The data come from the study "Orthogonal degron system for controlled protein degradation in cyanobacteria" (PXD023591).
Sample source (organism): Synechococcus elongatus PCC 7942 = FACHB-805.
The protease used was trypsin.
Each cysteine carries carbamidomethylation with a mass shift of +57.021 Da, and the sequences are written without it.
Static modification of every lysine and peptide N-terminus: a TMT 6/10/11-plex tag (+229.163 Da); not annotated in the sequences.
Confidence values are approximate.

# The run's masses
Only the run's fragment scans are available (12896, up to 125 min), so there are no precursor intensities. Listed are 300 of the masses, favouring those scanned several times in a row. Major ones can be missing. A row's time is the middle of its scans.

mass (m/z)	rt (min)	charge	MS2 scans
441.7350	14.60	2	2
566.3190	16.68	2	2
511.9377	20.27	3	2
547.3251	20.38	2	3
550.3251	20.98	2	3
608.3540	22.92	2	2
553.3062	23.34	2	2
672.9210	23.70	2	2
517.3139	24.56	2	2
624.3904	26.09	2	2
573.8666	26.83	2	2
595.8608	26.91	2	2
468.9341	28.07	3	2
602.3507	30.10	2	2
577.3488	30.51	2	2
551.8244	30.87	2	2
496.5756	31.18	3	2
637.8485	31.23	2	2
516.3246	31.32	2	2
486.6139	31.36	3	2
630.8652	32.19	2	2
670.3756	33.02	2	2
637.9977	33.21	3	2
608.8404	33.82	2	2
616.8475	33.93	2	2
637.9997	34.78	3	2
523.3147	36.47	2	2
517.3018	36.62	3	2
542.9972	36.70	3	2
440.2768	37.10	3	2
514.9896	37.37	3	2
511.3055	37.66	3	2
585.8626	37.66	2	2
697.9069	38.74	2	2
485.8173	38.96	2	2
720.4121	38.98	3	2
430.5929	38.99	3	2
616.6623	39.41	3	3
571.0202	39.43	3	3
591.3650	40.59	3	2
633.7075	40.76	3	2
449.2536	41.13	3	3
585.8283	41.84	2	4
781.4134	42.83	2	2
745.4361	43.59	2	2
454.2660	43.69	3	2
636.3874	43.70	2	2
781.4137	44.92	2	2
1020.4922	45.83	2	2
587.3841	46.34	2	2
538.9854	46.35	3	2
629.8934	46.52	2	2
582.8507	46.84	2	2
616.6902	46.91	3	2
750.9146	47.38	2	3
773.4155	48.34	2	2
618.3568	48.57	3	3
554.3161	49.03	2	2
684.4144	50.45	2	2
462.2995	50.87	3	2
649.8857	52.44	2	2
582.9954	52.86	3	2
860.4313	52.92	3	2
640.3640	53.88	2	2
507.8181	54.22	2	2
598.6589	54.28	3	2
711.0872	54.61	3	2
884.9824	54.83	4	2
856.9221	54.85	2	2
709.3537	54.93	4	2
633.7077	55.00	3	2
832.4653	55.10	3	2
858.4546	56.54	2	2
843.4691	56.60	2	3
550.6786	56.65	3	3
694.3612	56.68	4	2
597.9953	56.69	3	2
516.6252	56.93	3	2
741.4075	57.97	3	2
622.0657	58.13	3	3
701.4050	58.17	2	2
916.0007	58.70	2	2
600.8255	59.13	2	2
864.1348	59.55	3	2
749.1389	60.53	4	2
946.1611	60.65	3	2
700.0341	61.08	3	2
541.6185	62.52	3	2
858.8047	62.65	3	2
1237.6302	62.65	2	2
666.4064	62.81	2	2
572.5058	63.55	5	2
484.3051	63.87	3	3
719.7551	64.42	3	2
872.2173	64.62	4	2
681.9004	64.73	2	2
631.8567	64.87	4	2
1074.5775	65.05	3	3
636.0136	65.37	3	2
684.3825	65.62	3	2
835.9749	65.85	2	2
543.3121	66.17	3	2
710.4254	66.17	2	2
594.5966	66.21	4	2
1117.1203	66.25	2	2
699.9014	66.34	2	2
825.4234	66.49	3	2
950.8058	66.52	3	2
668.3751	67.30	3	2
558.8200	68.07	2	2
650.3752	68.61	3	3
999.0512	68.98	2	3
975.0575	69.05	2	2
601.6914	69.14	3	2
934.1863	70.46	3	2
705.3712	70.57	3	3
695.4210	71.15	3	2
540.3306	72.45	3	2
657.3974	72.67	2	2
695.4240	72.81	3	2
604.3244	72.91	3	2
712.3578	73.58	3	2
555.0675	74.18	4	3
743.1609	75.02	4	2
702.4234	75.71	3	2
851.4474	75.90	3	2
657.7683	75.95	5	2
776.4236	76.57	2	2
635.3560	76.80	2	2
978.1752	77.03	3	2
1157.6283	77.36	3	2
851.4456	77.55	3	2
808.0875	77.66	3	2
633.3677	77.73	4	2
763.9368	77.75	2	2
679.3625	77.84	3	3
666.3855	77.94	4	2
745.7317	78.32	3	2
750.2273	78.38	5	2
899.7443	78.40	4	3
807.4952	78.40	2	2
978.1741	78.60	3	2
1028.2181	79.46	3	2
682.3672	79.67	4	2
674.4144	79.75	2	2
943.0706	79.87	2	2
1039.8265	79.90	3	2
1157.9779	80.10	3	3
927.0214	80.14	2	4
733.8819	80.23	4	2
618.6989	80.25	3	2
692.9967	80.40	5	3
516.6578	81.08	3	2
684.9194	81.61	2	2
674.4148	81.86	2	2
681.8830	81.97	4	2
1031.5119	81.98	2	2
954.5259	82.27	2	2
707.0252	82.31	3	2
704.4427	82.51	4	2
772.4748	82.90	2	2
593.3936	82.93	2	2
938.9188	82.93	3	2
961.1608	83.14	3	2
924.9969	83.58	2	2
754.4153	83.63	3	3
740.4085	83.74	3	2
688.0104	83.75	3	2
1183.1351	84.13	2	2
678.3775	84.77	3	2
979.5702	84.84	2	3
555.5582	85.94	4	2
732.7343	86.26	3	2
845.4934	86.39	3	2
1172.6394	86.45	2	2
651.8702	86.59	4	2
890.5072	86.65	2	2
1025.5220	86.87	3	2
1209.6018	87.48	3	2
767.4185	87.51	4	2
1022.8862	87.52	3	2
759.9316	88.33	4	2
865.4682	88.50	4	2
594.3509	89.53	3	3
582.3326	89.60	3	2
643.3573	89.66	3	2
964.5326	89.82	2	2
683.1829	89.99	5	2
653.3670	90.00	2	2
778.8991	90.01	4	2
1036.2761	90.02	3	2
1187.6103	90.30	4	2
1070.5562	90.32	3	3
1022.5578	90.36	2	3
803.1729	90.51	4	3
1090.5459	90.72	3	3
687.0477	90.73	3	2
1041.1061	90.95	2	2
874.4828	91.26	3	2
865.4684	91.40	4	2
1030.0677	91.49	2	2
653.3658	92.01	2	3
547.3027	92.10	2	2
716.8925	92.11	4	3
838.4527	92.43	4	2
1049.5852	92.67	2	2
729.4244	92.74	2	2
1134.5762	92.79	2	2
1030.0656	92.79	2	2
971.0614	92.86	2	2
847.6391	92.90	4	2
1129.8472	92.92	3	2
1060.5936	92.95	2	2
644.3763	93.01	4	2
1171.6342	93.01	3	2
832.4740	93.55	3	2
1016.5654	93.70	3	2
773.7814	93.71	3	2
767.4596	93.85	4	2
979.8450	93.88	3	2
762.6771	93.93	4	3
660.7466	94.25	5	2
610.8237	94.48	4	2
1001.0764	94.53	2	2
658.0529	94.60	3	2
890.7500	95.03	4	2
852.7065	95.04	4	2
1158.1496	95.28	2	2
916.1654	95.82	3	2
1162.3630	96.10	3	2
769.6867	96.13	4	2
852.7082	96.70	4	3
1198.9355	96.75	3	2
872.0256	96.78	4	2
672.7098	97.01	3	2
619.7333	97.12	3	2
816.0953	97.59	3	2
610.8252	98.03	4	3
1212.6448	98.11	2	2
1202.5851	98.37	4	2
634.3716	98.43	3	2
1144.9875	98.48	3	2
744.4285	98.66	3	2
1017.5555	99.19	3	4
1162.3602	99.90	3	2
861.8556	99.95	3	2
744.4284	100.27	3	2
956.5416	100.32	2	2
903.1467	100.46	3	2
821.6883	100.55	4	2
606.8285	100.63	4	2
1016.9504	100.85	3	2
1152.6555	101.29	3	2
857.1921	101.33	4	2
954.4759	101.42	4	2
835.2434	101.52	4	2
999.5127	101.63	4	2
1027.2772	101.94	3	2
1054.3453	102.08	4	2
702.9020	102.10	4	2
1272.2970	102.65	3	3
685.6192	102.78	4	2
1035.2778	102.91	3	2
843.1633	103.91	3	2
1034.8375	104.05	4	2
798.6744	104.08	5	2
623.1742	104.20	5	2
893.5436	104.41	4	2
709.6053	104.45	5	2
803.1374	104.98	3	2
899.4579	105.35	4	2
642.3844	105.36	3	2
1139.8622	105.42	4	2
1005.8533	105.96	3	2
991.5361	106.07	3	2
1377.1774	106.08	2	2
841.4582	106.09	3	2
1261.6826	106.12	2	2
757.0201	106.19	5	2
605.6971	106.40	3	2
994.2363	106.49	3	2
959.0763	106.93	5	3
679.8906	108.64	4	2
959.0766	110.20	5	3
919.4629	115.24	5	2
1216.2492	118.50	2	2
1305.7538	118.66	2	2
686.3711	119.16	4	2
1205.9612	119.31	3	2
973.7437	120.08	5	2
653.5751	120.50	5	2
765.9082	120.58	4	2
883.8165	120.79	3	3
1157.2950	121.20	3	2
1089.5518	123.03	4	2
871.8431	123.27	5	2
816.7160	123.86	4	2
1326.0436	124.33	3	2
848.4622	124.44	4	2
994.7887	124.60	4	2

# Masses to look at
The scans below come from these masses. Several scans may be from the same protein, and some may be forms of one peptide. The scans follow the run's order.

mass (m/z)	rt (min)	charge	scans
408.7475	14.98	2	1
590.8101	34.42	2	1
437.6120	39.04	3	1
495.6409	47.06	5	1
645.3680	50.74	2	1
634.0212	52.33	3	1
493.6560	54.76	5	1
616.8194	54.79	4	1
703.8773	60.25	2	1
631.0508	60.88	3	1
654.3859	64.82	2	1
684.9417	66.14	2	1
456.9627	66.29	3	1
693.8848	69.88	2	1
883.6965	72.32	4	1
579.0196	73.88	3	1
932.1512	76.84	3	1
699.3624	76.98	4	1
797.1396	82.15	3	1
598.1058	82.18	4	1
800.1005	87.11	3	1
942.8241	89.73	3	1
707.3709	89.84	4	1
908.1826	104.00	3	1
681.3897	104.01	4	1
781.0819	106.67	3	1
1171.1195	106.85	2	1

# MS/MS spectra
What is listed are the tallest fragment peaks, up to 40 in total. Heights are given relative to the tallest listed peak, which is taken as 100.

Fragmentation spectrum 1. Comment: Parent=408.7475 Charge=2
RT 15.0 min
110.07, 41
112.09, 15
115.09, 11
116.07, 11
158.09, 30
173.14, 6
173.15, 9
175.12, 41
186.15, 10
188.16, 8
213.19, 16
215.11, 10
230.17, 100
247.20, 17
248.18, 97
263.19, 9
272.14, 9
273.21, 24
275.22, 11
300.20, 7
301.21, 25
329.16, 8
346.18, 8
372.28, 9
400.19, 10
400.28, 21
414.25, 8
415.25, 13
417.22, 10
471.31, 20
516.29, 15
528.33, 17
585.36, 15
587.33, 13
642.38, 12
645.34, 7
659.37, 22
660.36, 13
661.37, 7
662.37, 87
Suggested sequence: AVAGGGR
Est. probability: 99%
Protein: Chorismate synthase (aroC, Q31RS5)
Fragment ions:
mz,ion
230.17,tag ion
175.12,y1
158.09,y1-17
301.21,b1
273.21,a1
400.28,b2
471.31,b3
528.33,b4
112.09,imm R-17
585.36,b5
516.29,y6
642.38,b6
400.19,y5-17
215.11,y2-17
417.22,y5
272.14,y3-17
372.28,a2
329.16,y4-17
346.18,y4

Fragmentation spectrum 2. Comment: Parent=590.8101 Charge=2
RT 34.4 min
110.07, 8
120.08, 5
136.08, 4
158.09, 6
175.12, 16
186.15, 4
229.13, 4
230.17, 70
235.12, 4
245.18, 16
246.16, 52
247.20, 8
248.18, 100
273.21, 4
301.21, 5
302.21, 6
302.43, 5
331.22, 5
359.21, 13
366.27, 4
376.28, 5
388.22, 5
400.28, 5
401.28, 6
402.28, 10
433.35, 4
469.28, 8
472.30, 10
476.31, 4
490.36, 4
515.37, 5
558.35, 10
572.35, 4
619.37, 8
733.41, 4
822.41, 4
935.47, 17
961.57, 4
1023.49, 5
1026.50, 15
Suggested sequence: EIFNSDAR
Est. probability: 99%
Protein: 1,4-alpha-glucan branching enzyme GlgB (glgB, P16954)
Fragment ions:
mz,ion
230.17,tag ion
246.16,y2
935.47,b6
175.12,y1
359.21,b1
472.30,b2
619.37,b3
158.09,y1-17
120.08,imm F
331.22,a1
733.41,b4
822.41,y7
229.13,y2-17

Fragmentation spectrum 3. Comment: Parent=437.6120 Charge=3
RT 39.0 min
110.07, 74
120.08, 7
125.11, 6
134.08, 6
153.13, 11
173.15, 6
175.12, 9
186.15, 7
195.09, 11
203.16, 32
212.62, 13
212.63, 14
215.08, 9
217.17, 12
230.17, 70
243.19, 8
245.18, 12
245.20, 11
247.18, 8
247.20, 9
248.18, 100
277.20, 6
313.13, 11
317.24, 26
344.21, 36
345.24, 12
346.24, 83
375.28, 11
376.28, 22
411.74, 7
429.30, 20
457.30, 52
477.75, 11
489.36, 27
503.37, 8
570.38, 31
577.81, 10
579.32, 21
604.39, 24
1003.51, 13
Suggested sequence: NLIHDLK
Est. probability: 99%
Protein: N-acetyltransferase domain-containing protein (Synpcc7942_0055, Q31S82)
Fragment ions:
mz,ion
110.07,imm H
230.17,tag ion
457.30,b2
344.21,b1
570.38,b3
489.36,y2
604.39,y3
376.28,y1
429.30,a2
245.18,y2(2+)
411.74,b5(2+)

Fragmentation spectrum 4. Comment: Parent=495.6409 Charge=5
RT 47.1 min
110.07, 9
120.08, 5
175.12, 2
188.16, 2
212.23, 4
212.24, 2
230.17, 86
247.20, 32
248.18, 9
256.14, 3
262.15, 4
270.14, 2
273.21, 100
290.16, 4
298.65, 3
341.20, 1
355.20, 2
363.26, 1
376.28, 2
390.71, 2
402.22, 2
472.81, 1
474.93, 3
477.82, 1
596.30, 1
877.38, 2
Suggested sequence: DGHGLAFFDGTHLYEHADSR
Est. probability: 90%
Protein: 1,4-alpha-glucan branching enzyme GlgB (glgB, P16954)
Fragment ions:
mz,ion
230.17,tag ion
110.07,imm H
120.08,imm F
262.15,y2
298.65,b4(2+)
270.14,b3(2+)
175.12,y1
355.20,b5(2+)
390.71,b6(2+)
402.22,b2
877.38,y7
596.30,b4

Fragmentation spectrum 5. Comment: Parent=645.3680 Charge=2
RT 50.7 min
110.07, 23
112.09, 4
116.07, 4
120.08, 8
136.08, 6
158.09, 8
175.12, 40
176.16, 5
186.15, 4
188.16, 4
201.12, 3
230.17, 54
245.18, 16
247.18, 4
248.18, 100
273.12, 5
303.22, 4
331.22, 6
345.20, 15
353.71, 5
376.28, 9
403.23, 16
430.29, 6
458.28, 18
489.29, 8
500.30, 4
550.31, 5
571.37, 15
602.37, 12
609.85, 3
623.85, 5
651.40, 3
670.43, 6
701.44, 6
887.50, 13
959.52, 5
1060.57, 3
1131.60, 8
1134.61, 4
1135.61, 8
Suggested sequence: TASIVADLDR
Est. probability: 99%
Protein: 1,4-alpha-glucan branching enzyme GlgB (glgB, P16954)
Fragment ions:
mz,ion
230.17,tag ion
175.12,y1
403.23,y3
887.50,b7
602.37,b4
158.09,y1-17
489.29,b3
701.44,b5
331.22,b1
273.12,y2-17
959.52,y9
112.09,imm R-17
303.22,a1

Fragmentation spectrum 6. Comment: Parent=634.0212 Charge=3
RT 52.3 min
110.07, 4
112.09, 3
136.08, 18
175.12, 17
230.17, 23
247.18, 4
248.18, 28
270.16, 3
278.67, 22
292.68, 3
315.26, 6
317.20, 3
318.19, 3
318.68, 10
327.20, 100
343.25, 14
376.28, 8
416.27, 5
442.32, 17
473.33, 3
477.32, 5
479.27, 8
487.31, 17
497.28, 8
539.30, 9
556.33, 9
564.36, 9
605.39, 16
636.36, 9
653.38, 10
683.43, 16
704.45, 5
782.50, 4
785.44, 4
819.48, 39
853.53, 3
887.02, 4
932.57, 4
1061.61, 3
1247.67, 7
Suggested sequence: IVYVDLEADPPQRR
Est. probability: 99%
Protein: Uncharacterized protein (Synpcc7942_2262, Q31KX7)
Fragment ions:
mz,ion
327.20,y5(2+)
819.48,b5
230.17,tag ion
278.67,y4(2+)
136.08,imm Y
175.12,y1
442.32,b2
605.39,b3
343.25,b1
653.38,y5
318.68,y5-17(2+)
636.36,y5-17
539.30,y4-17
556.33,y4
479.27,internal-PPQR
1247.67,b9
315.26,a1
704.45,b4
932.57,b6
1061.61,b7
270.16,y4-17(2+)
112.09,imm R-17

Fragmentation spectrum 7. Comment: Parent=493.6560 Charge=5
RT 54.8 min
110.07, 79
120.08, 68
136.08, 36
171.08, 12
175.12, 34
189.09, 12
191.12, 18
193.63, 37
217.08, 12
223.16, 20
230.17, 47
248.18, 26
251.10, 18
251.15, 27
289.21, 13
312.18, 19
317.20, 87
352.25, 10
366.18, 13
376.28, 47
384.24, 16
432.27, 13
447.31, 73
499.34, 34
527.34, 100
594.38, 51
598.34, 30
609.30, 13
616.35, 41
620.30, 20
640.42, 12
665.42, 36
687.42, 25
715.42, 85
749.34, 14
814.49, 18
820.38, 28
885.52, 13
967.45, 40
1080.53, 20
Suggested sequence: SPLLTDYDIHLFAEGNHHR
Est. probability: 99%
Protein: 1,4-alpha-glucan branching enzyme GlgB (glgB, P16954)
Fragment ions:
mz,ion
527.34,b3
317.20,b1
110.07,imm H
120.08,imm F
230.17,tag ion
967.45,y8
136.08,imm Y
499.34,a3
175.12,y1
820.38,y7
251.15,internal-IH
223.16,internal-IH-28
620.30,y5
1080.53,y9
312.18,y2
749.34,y6
289.21,a1
366.18,internal-DIH
609.30,y10(2+)
217.08,internal-TD
640.42,b4
189.09,internal-TD-28
Apparently also in the isolation window: TTPSVVAFAK [z=3] - y1 376.28, b2 432.27, y2 447.31, y3 594.38, b4 616.35, y4 665.42, b5 715.42, b6 814.49, b7 885.52

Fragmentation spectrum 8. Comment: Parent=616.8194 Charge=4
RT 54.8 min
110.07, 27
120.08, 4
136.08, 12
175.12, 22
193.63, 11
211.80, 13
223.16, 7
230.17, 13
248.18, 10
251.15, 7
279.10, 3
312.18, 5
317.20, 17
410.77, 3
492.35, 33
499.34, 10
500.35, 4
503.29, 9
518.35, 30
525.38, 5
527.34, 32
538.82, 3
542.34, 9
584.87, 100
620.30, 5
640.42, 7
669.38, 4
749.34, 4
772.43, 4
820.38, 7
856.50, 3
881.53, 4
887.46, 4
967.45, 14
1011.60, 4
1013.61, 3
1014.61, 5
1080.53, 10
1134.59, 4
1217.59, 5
Same neutral mass as scan 7, in a different charge state and at about the same time. The peaks in common include scan 7's b4, y1, y2, y5, y6, y7, y8 and y9.
Suggested sequence: SPLLTDYDIHLFAEGNHHR
Est. probability: 99%
Protein: 1,4-alpha-glucan branching enzyme GlgB (glgB, P16954)
Fragment ions:
mz,ion
527.34,b3
110.07,imm H
175.12,y1
317.20,b1
967.45,y8
230.17,tag ion
136.08,imm Y
1080.53,y9
499.34,a3
640.42,b4
820.38,y7
312.18,y2
620.30,y5
1217.59,y10
1134.59,b8
749.34,y6
120.08,imm F
856.50,b6

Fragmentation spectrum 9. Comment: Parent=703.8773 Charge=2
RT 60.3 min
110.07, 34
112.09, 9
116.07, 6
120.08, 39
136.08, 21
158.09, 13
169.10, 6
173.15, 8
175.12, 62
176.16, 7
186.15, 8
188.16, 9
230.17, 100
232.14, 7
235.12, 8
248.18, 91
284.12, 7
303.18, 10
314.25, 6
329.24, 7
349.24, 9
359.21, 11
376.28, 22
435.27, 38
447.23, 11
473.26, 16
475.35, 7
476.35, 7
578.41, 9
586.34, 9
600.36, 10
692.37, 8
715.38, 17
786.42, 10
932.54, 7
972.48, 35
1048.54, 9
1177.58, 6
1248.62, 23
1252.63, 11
Suggested sequence: ENIEAADFLR
Est. probability: 99%
Protein: 1,4-alpha-glucan branching enzyme GlgB (glgB, P16954)
Fragment ions:
mz,ion
230.17,tag ion
175.12,y1
120.08,imm F
435.27,y3
972.48,b7
715.38,b4
473.26,b2
158.09,y1-17
359.21,b1
786.42,b5
1048.54,y9
112.09,imm R-17
586.34,b3
692.37,y6

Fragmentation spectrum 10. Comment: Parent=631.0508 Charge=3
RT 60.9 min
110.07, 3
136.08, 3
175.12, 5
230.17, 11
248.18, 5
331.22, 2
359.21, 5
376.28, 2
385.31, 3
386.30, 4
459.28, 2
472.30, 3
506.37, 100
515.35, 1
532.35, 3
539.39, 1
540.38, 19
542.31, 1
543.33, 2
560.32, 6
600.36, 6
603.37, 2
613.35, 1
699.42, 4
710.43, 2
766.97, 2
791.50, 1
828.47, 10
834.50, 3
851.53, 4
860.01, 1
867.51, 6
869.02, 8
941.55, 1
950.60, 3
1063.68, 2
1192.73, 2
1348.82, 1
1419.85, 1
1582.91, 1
Suggested sequence: EIAGVEIVGYVKR
Est. probability: 99%
Protein: Chorismate synthase (aroC, Q31RS5)
Fragment ions:
mz,ion
230.17,tag ion
828.47,b6
600.36,b4
359.21,b1
175.12,y1
699.42,b5
851.53,y5
532.35,y7(2+)
136.08,imm Y
950.60,y6
472.30,b2
834.50,y5-17
710.43,y11(2+)
766.97,y12(2+)
331.22,a1
1063.68,y7
543.33,b3
1192.73,y8
941.55,b7
1419.85,y11
515.35,y2-17
1348.82,y10

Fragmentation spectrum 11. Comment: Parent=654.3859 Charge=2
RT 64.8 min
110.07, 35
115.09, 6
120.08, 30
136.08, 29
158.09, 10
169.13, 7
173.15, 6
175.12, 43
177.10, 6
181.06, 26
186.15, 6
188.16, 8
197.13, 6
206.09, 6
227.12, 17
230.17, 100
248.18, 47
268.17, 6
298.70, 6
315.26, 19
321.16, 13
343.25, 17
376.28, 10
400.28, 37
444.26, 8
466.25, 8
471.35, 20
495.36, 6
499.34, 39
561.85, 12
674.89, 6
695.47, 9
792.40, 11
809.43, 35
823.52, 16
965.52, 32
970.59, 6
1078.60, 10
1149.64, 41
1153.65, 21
Suggested sequence: IGVPVAGFYR
Est. probability: 99%
Protein: 1,4-alpha-glucan branching enzyme GlgB (glgB, P16954)
Fragment ions:
mz,ion
230.17,tag ion
175.12,y1
499.34,b3
400.28,b2
809.43,y7
965.52,y9
120.08,imm F
136.08,imm Y
471.35,a3
315.26,a1
343.25,b1
823.52,b7
321.16,y2-17
792.40,y7-17
158.09,y1-17
695.47,b5
169.13,internal-VP-28
197.13,internal-VP
970.59,b8
268.17,internal-PVA

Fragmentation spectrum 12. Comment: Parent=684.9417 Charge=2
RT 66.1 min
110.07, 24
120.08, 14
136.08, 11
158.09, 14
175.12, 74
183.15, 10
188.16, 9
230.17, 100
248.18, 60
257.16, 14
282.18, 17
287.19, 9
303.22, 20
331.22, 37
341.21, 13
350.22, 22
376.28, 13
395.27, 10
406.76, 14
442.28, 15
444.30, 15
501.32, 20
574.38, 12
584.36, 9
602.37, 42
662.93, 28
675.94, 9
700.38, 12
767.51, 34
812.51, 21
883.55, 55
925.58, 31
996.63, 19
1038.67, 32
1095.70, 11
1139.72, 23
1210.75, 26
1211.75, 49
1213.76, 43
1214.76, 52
Suggested sequence: TLGTPIAIVVR
Est. probability: 99%
Protein: Chorismate synthase (aroC, Q31RS5)
Fragment ions:
mz,ion
230.17,tag ion
175.12,y1
883.55,b7
602.37,b4
331.22,b1
767.51,y7
1038.67,y10
925.58,y9
812.51,b6
501.32,b3
303.22,a1
996.63,b8
282.18,internal-PIA
444.30,b2
158.09,y1-17
257.16,y2-17
574.38,a4
1095.70,b9
395.27,internal-PIAI
584.36,b4-18
675.94,precursor-18(2+)

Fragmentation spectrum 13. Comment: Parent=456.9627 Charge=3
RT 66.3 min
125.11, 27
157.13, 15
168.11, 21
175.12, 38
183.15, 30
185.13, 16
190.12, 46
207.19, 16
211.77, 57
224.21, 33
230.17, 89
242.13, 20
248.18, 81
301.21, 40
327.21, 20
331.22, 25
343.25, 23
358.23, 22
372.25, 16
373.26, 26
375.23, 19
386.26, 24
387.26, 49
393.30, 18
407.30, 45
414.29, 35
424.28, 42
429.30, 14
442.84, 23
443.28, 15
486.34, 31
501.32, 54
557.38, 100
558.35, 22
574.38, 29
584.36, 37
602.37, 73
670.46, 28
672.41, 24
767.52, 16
Same neutral mass as scan 12, in a different charge state and at about the same time. Shared peaks include that scan's b1, b3, b4, y1 and y7.
Suggested sequence: TLGTPIAIVVR
Est. probability: 99%
Protein: Chorismate synthase (aroC, Q31RS5)
Fragment ions:
mz,ion
557.38,y5
230.17,tag ion
602.37,b4
501.32,b3
175.12,y1
584.36,b4-18
486.34,y4
574.38,a4
670.46,y6
373.26,y3
331.22,b1
767.52,y7

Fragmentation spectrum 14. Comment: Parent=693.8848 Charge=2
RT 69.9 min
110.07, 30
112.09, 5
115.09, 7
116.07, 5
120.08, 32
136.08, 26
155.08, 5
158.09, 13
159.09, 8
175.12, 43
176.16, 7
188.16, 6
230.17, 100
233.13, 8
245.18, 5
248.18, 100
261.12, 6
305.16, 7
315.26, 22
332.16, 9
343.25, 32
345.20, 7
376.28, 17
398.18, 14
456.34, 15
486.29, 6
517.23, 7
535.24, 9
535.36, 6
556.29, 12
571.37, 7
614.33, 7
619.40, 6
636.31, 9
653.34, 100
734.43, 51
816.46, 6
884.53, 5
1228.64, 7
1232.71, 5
Suggested sequence: IIYDPYAFR
Est. probability: 99%
Protein: 1,4-alpha-glucan branching enzyme GlgB (glgB, P16954)
Fragment ions:
mz,ion
230.17,tag ion
653.34,y5
734.43,b4
175.12,y1
343.25,b1
120.08,imm F
136.08,imm Y
315.26,a1
456.34,b2
158.09,y1-17
556.29,y4
636.31,y5-17
332.16,internal-PYA
233.13,internal-PY-28
305.16,y2-17
261.12,internal-PY
619.40,b3
112.09,imm R-17

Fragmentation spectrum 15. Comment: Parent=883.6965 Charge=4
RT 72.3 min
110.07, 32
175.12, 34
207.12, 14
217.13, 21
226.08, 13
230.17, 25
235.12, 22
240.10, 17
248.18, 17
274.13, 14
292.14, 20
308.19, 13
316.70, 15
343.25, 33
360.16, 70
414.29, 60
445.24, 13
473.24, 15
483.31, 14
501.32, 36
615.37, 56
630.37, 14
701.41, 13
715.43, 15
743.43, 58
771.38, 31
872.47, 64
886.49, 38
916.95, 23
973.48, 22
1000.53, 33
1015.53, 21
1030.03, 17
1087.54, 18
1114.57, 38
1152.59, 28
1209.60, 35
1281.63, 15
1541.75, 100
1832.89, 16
Suggested sequence: IASNQEQNPFDILGPHPYEHEGQAGWVIR
Est. probability: 99%
Protein: 1,4-alpha-glucan branching enzyme GlgB (glgB, P16954)
Fragment ions:
mz,ion
1541.75,y13
360.16,internal-PFD
872.47,b6
414.29,b2
743.43,b5
615.37,b4
886.49,y8
1114.57,b8
501.32,b3
1209.60,y21(2+)
175.12,y1
343.25,b1
1000.53,b7
110.07,imm H
771.38,y13(2+)
1152.59,y10
230.17,tag ion
916.95,y16(2+)
973.48,y17(2+)
235.12,internal-PH
1015.53,y9
292.14,internal-GPH
1087.54,y19(2+)
1030.03,y18(2+)
1832.89,y16
473.24,internal-PFDI
715.43,a5
1281.63,y11
483.31,b3-18
630.37,y5
207.12,internal-PH-28
701.41,y6

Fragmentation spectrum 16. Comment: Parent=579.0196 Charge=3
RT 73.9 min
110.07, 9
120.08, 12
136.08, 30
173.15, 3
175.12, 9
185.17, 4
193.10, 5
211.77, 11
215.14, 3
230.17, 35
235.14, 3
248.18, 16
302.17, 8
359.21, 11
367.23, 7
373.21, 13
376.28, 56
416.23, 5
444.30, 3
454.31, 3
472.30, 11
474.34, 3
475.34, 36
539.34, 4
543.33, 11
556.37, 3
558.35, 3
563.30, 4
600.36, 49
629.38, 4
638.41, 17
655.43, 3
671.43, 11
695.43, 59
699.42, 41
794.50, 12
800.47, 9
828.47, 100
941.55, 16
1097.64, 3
Compared with scan 10, this peptide measures about 156.09 Da lighter. Shared peaks include that scan's b1, b2, b3, b4, b5, b6 and b7. Moved by the same mass: that scan's y5 to 695.43 (y4 here), y6 to 794.50 (y5 here).
Suggested sequence: EIAGVEIVGYVK
Est. probability: 99%
Protein: Chorismate synthase (aroC, Q31RS5)
Fragment ions:
mz,ion
828.47,b6
695.43,y4
376.28,y1
600.36,b4
699.42,b5
475.34,y2
230.17,tag ion
136.08,imm Y
638.41,y3
941.55,b7
794.50,y5
543.33,b3
359.21,b1
671.43,a5
472.30,b2
800.47,a6
1097.64,b9
444.30,a2

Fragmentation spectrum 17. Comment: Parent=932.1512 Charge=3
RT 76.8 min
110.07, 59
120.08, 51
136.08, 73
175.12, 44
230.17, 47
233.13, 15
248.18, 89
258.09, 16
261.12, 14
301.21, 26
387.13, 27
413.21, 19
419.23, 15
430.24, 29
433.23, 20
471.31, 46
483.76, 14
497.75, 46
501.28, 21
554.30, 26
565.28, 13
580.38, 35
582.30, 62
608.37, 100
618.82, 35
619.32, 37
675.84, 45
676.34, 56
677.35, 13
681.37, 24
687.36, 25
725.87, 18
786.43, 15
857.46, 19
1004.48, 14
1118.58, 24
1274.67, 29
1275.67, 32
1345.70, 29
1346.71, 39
Suggested sequence: LGAHPCELENVAGVNFAVWAPSAR
Est. probability: 99%
Protein: 1,4-alpha-glucan branching enzyme GlgB (glgB, P16954)
Fragment ions:
mz,ion
608.37,b4
110.07,imm H
676.34,b10(2+) M+1
120.08,imm F
230.17,tag ion
471.31,b3
497.75,b7(2+)
675.84,b10(2+)
175.12,y1
1346.71,y13 M+1
619.32,b9(2+) M+1
580.38,a4
618.82,b9(2+)
1275.67,y12 M+1
1345.70,y13
1274.67,y12
430.24,y4
387.13,internal-PCE
554.30,b8(2+)
687.36,y6
1118.58,y10
501.28,y5
433.23,b6(2+)
413.21,y4-17
857.46,y8
258.09,internal-PC
786.43,y7

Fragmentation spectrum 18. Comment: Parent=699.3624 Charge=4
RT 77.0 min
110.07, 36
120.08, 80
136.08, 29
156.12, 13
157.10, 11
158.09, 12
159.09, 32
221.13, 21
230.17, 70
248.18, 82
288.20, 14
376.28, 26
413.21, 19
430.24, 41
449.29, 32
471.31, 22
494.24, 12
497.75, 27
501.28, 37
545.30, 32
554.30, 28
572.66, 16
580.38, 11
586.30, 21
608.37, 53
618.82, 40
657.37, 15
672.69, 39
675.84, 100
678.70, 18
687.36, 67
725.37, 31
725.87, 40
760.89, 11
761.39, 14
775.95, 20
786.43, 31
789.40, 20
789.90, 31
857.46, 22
Same neutral mass as scan 17, at another charge and at about the same time. The peaks in common include scan 17's b8(2+), b9(2+), b10(2+), y4, y5, y6, y7 and y8.
Suggested sequence: LGAHPCELENVAGVNFAVWAPSAR
Est. probability: 99%
Protein: 1,4-alpha-glucan branching enzyme GlgB (glgB, P16954)
Fragment ions:
mz,ion
675.84,b10(2+)
120.08,imm F
230.17,tag ion
687.36,y6
608.37,b4
430.24,y4
618.82,b9(2+)
725.87,b11(2+) M+1
501.28,y5
110.07,imm H
159.09,imm W
786.43,y7
725.37,b11(2+)
789.90,b13(2+) M+1
554.30,b8(2+)
497.75,b7(2+)
857.46,y8
471.31,b3
789.40,b13(2+)
413.21,y4-17
761.39,b12(2+) M+1
158.09,y1-17
760.89,b12(2+)
580.38,a4
157.10,internal-GV

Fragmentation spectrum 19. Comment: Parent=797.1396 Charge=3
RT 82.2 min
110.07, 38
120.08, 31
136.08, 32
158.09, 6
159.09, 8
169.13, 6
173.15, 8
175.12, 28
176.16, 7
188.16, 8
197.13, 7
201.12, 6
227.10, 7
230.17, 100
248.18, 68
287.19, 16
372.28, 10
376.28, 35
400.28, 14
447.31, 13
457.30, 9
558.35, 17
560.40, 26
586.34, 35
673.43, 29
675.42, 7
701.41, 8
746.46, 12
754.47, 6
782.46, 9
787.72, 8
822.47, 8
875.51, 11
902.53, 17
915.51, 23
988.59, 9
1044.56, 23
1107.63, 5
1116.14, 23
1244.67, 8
Suggested sequence: GLGEPVFDKLEADLAK
Est. probability: 99%
Protein: Chorismate synthase (aroC, Q31RS5)
Fragment ions:
mz,ion
230.17,tag ion
376.28,y1
586.34,b4
120.08,imm F
673.43,y8(2+)
560.40,y3
915.51,b13(2+)
1044.56,b8
902.53,y12(2+)
558.35,a4
287.19,b1
400.28,b2
447.31,y2
746.46,y5
875.51,y6
372.28,a2
457.30,b3
988.59,y7
782.46,b6
822.47,b11(2+)
701.41,b9(2+)
227.10,internal-EP
197.13,internal-PV
675.42,y4
754.47,a6
169.13,internal-PV-28

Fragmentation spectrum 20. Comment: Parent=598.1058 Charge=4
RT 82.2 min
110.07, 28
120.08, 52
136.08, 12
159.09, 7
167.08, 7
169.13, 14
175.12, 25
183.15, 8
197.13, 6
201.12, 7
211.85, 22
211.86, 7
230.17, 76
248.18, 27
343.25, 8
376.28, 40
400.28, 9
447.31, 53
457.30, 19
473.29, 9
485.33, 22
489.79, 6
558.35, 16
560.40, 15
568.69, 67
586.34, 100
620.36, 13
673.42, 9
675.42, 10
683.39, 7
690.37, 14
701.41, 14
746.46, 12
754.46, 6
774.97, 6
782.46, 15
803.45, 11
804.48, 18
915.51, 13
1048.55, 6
The same neutral mass as scan 19, in a different charge state and at about the same time. Recurring here: scan 19's b9(2+), b13(2+), y1, y2, y3, y4, y5 and y8(2+).
Suggested sequence: GLGEPVFDKLEADLAK
Est. probability: 99%
Protein: Chorismate synthase (aroC, Q31RS5)
Fragment ions:
mz,ion
586.34,b4
230.17,tag ion
447.31,y2
120.08,imm F
376.28,y1
457.30,b3
804.48,y10(2+)
558.35,a4
560.40,y3
782.46,b6
701.41,b9(2+)
169.13,internal-PV-28
620.36,internal-FDK
915.51,b13(2+)
746.46,y5
675.42,y4
673.42,y8(2+)
400.28,b2
473.29,internal-DK
683.39,b5
754.46,a6
197.13,internal-PV

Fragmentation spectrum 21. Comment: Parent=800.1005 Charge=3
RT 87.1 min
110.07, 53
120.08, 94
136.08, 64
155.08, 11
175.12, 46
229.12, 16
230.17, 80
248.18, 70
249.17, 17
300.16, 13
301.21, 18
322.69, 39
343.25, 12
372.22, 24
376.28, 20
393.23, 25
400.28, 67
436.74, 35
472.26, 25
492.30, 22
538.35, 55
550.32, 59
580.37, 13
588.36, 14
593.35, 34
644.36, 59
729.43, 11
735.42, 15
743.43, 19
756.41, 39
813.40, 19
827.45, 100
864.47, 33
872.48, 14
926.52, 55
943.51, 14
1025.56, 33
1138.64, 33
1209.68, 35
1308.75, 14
Suggested sequence: AVPM(ox)VEAM(ox)VALVLCDHLLR
Est. probability: 99%
Protein: Chorismate synthase (aroC, Q31RS5)
Fragment ions:
mz,ion
230.17,tag ion
400.28,b2
644.36,b4
538.35,y4
110.07,imm H
175.12,y1
1209.68,y10
1025.56,y8
1138.64,y9
743.43,b5
813.40,y6
301.21,b1
872.48,b6
1308.75,y11
943.51,b7
300.16,internal-VEA
580.37,b4-64

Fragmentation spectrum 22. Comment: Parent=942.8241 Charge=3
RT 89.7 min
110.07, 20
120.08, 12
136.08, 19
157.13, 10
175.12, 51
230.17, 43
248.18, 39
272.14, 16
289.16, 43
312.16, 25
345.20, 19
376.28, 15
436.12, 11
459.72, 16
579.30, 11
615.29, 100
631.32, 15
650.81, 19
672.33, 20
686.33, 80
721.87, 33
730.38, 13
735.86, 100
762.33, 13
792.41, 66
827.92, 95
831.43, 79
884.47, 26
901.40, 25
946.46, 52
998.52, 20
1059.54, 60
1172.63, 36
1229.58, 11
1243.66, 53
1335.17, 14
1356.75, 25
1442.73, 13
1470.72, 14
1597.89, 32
Suggested sequence: DCQERPVDAAVIAIIDTVNVENR
Est. probability: 99%
Protein: Carboxysome shell vertex protein CcmL (ccmL, Q03512)
Fragment ions:
mz,ion
735.86,b11(2+)
615.29,b8(2+)
827.92,b13(2+)
686.33,b10(2+)
831.43,y7
792.41,b12(2+)
1059.54,y9
1243.66,y11
946.46,y8
175.12,y1
289.16,y2
230.17,tag ion
1172.63,y10
1597.89,y15
884.47,b14(2+)
1356.75,y12
312.16,internal-PVD
901.40,b5-17
998.52,b16(2+)
345.20,b1
650.81,b9(2+)
459.72,b5(2+)
272.14,y2-17
631.32,y5
1470.72,b11
762.33,b4
1442.73,a11
730.38,y6
1229.58,b8

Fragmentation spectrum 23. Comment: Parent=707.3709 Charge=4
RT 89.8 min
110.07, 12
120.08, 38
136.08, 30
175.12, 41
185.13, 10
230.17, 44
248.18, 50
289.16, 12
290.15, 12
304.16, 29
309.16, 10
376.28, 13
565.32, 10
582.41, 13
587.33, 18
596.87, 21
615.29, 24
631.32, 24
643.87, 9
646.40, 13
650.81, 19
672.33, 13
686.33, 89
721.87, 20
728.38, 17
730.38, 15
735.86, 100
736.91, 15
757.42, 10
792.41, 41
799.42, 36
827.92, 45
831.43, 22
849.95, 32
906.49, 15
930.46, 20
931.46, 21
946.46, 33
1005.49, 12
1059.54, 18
Same neutral mass as scan 22, in a different charge state and at about the same time. The peaks in common include scan 22's b13(2+), y1, y2, y5, y6, y7, y8 and y9.
Suggested sequence: DCQERPVDAAVIAIIDTVNVENR
Est. probability: 99%
Protein: Carboxysome shell vertex protein CcmL (ccmL, Q03512)
Fragment ions:
mz,ion
735.86,b11(2+)
686.33,b10(2+)
827.92,b13(2+)
230.17,tag ion
792.41,b12(2+)
175.12,y1
946.46,y8
615.29,b8(2+)
631.32,y5
831.43,y7
650.81,b9(2+)
1059.54,y9
730.38,y6
906.49,y17(2+)
289.16,y2
185.13,internal-IA

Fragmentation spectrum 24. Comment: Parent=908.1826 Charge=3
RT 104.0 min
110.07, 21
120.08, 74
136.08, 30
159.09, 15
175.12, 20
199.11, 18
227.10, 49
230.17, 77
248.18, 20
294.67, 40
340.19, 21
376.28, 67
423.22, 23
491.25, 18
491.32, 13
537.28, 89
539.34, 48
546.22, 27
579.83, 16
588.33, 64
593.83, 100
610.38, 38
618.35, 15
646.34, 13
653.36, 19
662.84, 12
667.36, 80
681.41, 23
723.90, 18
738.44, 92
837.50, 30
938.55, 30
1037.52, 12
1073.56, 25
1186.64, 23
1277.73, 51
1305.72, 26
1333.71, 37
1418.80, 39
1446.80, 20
Suggested sequence: RSNGIWELFIPELTVGAAYK
Est. probability: 90%
Protein: 1,4-alpha-glucan branching enzyme GlgB (glgB, P16954)
Fragment ions:
mz,ion
738.44,y5
230.17,tag ion
120.08,imm F
376.28,y1
1277.73,y10
539.34,y2
610.38,y3
837.50,y6
938.55,y7
136.08,imm Y
681.41,y4
340.19,internal-IPE
159.09,imm W

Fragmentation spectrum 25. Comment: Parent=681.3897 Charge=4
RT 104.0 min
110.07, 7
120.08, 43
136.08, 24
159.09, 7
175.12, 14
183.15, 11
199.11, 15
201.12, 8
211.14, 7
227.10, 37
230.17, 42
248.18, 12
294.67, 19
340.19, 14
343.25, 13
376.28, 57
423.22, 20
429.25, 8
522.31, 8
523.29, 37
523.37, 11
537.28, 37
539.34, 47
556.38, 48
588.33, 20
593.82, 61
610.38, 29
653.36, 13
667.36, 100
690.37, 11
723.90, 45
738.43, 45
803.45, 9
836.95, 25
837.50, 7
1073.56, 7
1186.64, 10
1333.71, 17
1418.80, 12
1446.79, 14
The same neutral mass as scan 24, in a different charge state and at about the same time. The peaks in common include that scan's y1, y2, y3, y5 and y6.
Suggested sequence: RSNGIWELFIPELTVGAAYK
Est. probability: 90%
Protein: 1,4-alpha-glucan branching enzyme GlgB (glgB, P16954)
Fragment ions:
mz,ion
376.28,y1
539.34,y2
738.43,y5
120.08,imm F
230.17,tag ion
610.38,y3
136.08,imm Y
340.19,internal-IPE
159.09,imm W
837.50,y6

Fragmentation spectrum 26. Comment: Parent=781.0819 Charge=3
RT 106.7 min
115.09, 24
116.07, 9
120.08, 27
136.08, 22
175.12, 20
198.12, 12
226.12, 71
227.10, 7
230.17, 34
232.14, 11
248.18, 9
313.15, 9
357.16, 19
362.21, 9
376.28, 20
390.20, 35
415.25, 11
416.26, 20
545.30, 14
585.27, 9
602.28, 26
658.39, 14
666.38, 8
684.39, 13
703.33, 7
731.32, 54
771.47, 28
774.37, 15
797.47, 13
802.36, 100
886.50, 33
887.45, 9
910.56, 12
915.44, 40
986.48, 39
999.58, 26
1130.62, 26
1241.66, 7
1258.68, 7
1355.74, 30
Suggested sequence: CPDEAIAPQMIDLIEAIGR
Est. probability: 90%
Protein: Chorismate synthase (aroC, Q31RS5)
Fragment ions:
mz,ion
802.36,b5
226.12,internal-PQ
731.32,b4
915.44,b6
986.48,b7
390.20,b1
230.17,tag ion
886.50,y8
1355.74,y12
771.47,y7
602.28,b3
1130.62,y10
999.58,y9
416.26,y4
175.12,y1
357.16,internal-PQM
774.37,a5
545.30,y5
658.39,y6
198.12,internal-PQ-28
232.14,y2
887.45,a6
362.21,a1
585.27,internal-PQMID
1241.66,y11-17
703.33,a4
1258.68,y11

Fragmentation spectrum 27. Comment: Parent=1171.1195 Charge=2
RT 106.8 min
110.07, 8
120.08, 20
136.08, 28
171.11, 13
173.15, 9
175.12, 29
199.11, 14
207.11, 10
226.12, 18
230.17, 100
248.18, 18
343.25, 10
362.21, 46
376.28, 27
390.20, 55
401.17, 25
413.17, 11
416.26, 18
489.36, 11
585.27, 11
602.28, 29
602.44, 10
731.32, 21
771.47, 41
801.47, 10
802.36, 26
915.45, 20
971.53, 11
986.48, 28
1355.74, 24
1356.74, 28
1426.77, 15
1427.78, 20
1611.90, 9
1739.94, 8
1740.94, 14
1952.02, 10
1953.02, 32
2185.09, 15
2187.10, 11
The same neutral mass as scan 26, in a different charge state and at about the same time. The peaks in common include that scan's b4, b5, b6, b7, y1, y4, y7 and y12.
Suggested sequence: CPDEAIAPQMIDLIEAIGR
Est. probability: 90%
Protein: Chorismate synthase (aroC, Q31RS5)
Fragment ions:
mz,ion
230.17,tag ion
390.20,b1
362.21,a1
771.47,y7
602.28,b3
175.12,y1
986.48,b7
1356.74,y12 M+1
802.36,b5
1355.74,y12
731.32,b4
915.45,b6
1427.78,y13 M+1
226.12,internal-PQ
416.26,y4
1426.77,y13
1740.94,y16 M+1
171.11,internal-IG
585.27,internal-PQMID
413.17,internal-PDEA
1952.02,y18
1739.94,y16

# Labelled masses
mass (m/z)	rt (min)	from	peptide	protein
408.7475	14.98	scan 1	AVAGGGR	aroC
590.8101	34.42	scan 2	EIFNSDAR	glgB
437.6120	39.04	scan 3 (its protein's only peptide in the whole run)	NLIHDLK	N-acetyltransferase domain-containing protein (Q31S82) (rests on one peptide)
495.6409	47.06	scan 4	DGHGLAFFDGTHLYEHADSR	glgB
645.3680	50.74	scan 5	TASIVADLDR	glgB
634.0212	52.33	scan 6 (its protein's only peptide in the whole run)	IVYVDLEADPPQRR	Uncharacterized protein (Q31KX7) (rests on one peptide)
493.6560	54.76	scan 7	SPLLTDYDIHLFAEGNHHR	glgB
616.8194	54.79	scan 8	SPLLTDYDIHLFAEGNHHR	glgB
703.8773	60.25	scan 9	ENIEAADFLR	glgB
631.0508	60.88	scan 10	EIAGVEIVGYVKR	aroC
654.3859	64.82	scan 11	IGVPVAGFYR	glgB
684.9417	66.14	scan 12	TLGTPIAIVVR	aroC
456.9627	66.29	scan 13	TLGTPIAIVVR	aroC
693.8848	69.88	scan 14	IIYDPYAFR	glgB
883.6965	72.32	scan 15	IASNQEQNPFDILGPHPYEHEGQAGWVIR	glgB
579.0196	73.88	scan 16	EIAGVEIVGYVK	aroC
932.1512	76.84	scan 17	LGAHPCELENVAGVNFAVWAPSAR	glgB
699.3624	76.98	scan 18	LGAHPCELENVAGVNFAVWAPSAR	glgB
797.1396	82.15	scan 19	GLGEPVFDKLEADLAK	aroC
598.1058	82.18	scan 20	GLGEPVFDKLEADLAK	aroC
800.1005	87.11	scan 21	AVPM(ox)VEAM(ox)VALVLCDHLLR	aroC
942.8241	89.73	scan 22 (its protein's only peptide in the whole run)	DCQERPVDAAVIAIIDTVNVENR	ccmL (rests on one peptide)
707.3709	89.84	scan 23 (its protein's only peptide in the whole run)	DCQERPVDAAVIAIIDTVNVENR	ccmL (rests on one peptide)
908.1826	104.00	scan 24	RSNGIWELFIPELTVGAAYK	glgB
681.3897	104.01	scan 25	RSNGIWELFIPELTVGAAYK	glgB
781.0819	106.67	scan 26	CPDEAIAPQMIDLIEAIGR	aroC
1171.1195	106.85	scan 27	CPDEAIAPQMIDLIEAIGR	aroC

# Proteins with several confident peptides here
- Scans 1, 10, 12, 13, 16, 19, 20, 21, 26 and 27: 7 peptides of Chorismate synthase (aroC, Q31RS5). These scans cover residues 75-85, 118-124, 146-158, 183-201, 220-235 and 336-354 of its 362 residues.
- Scans 2, 4, 5, 7, 8, 9, 11, 14, 15, 17, 18, 24 and 25: 10 peptides of 1,4-alpha-glucan branching enzyme GlgB (glgB, P16954). These scans cover residues 20-48, 103-130, 135-158, 179-198, 225-234, 379-398, 466-475 and 701-718 of its 774 residues.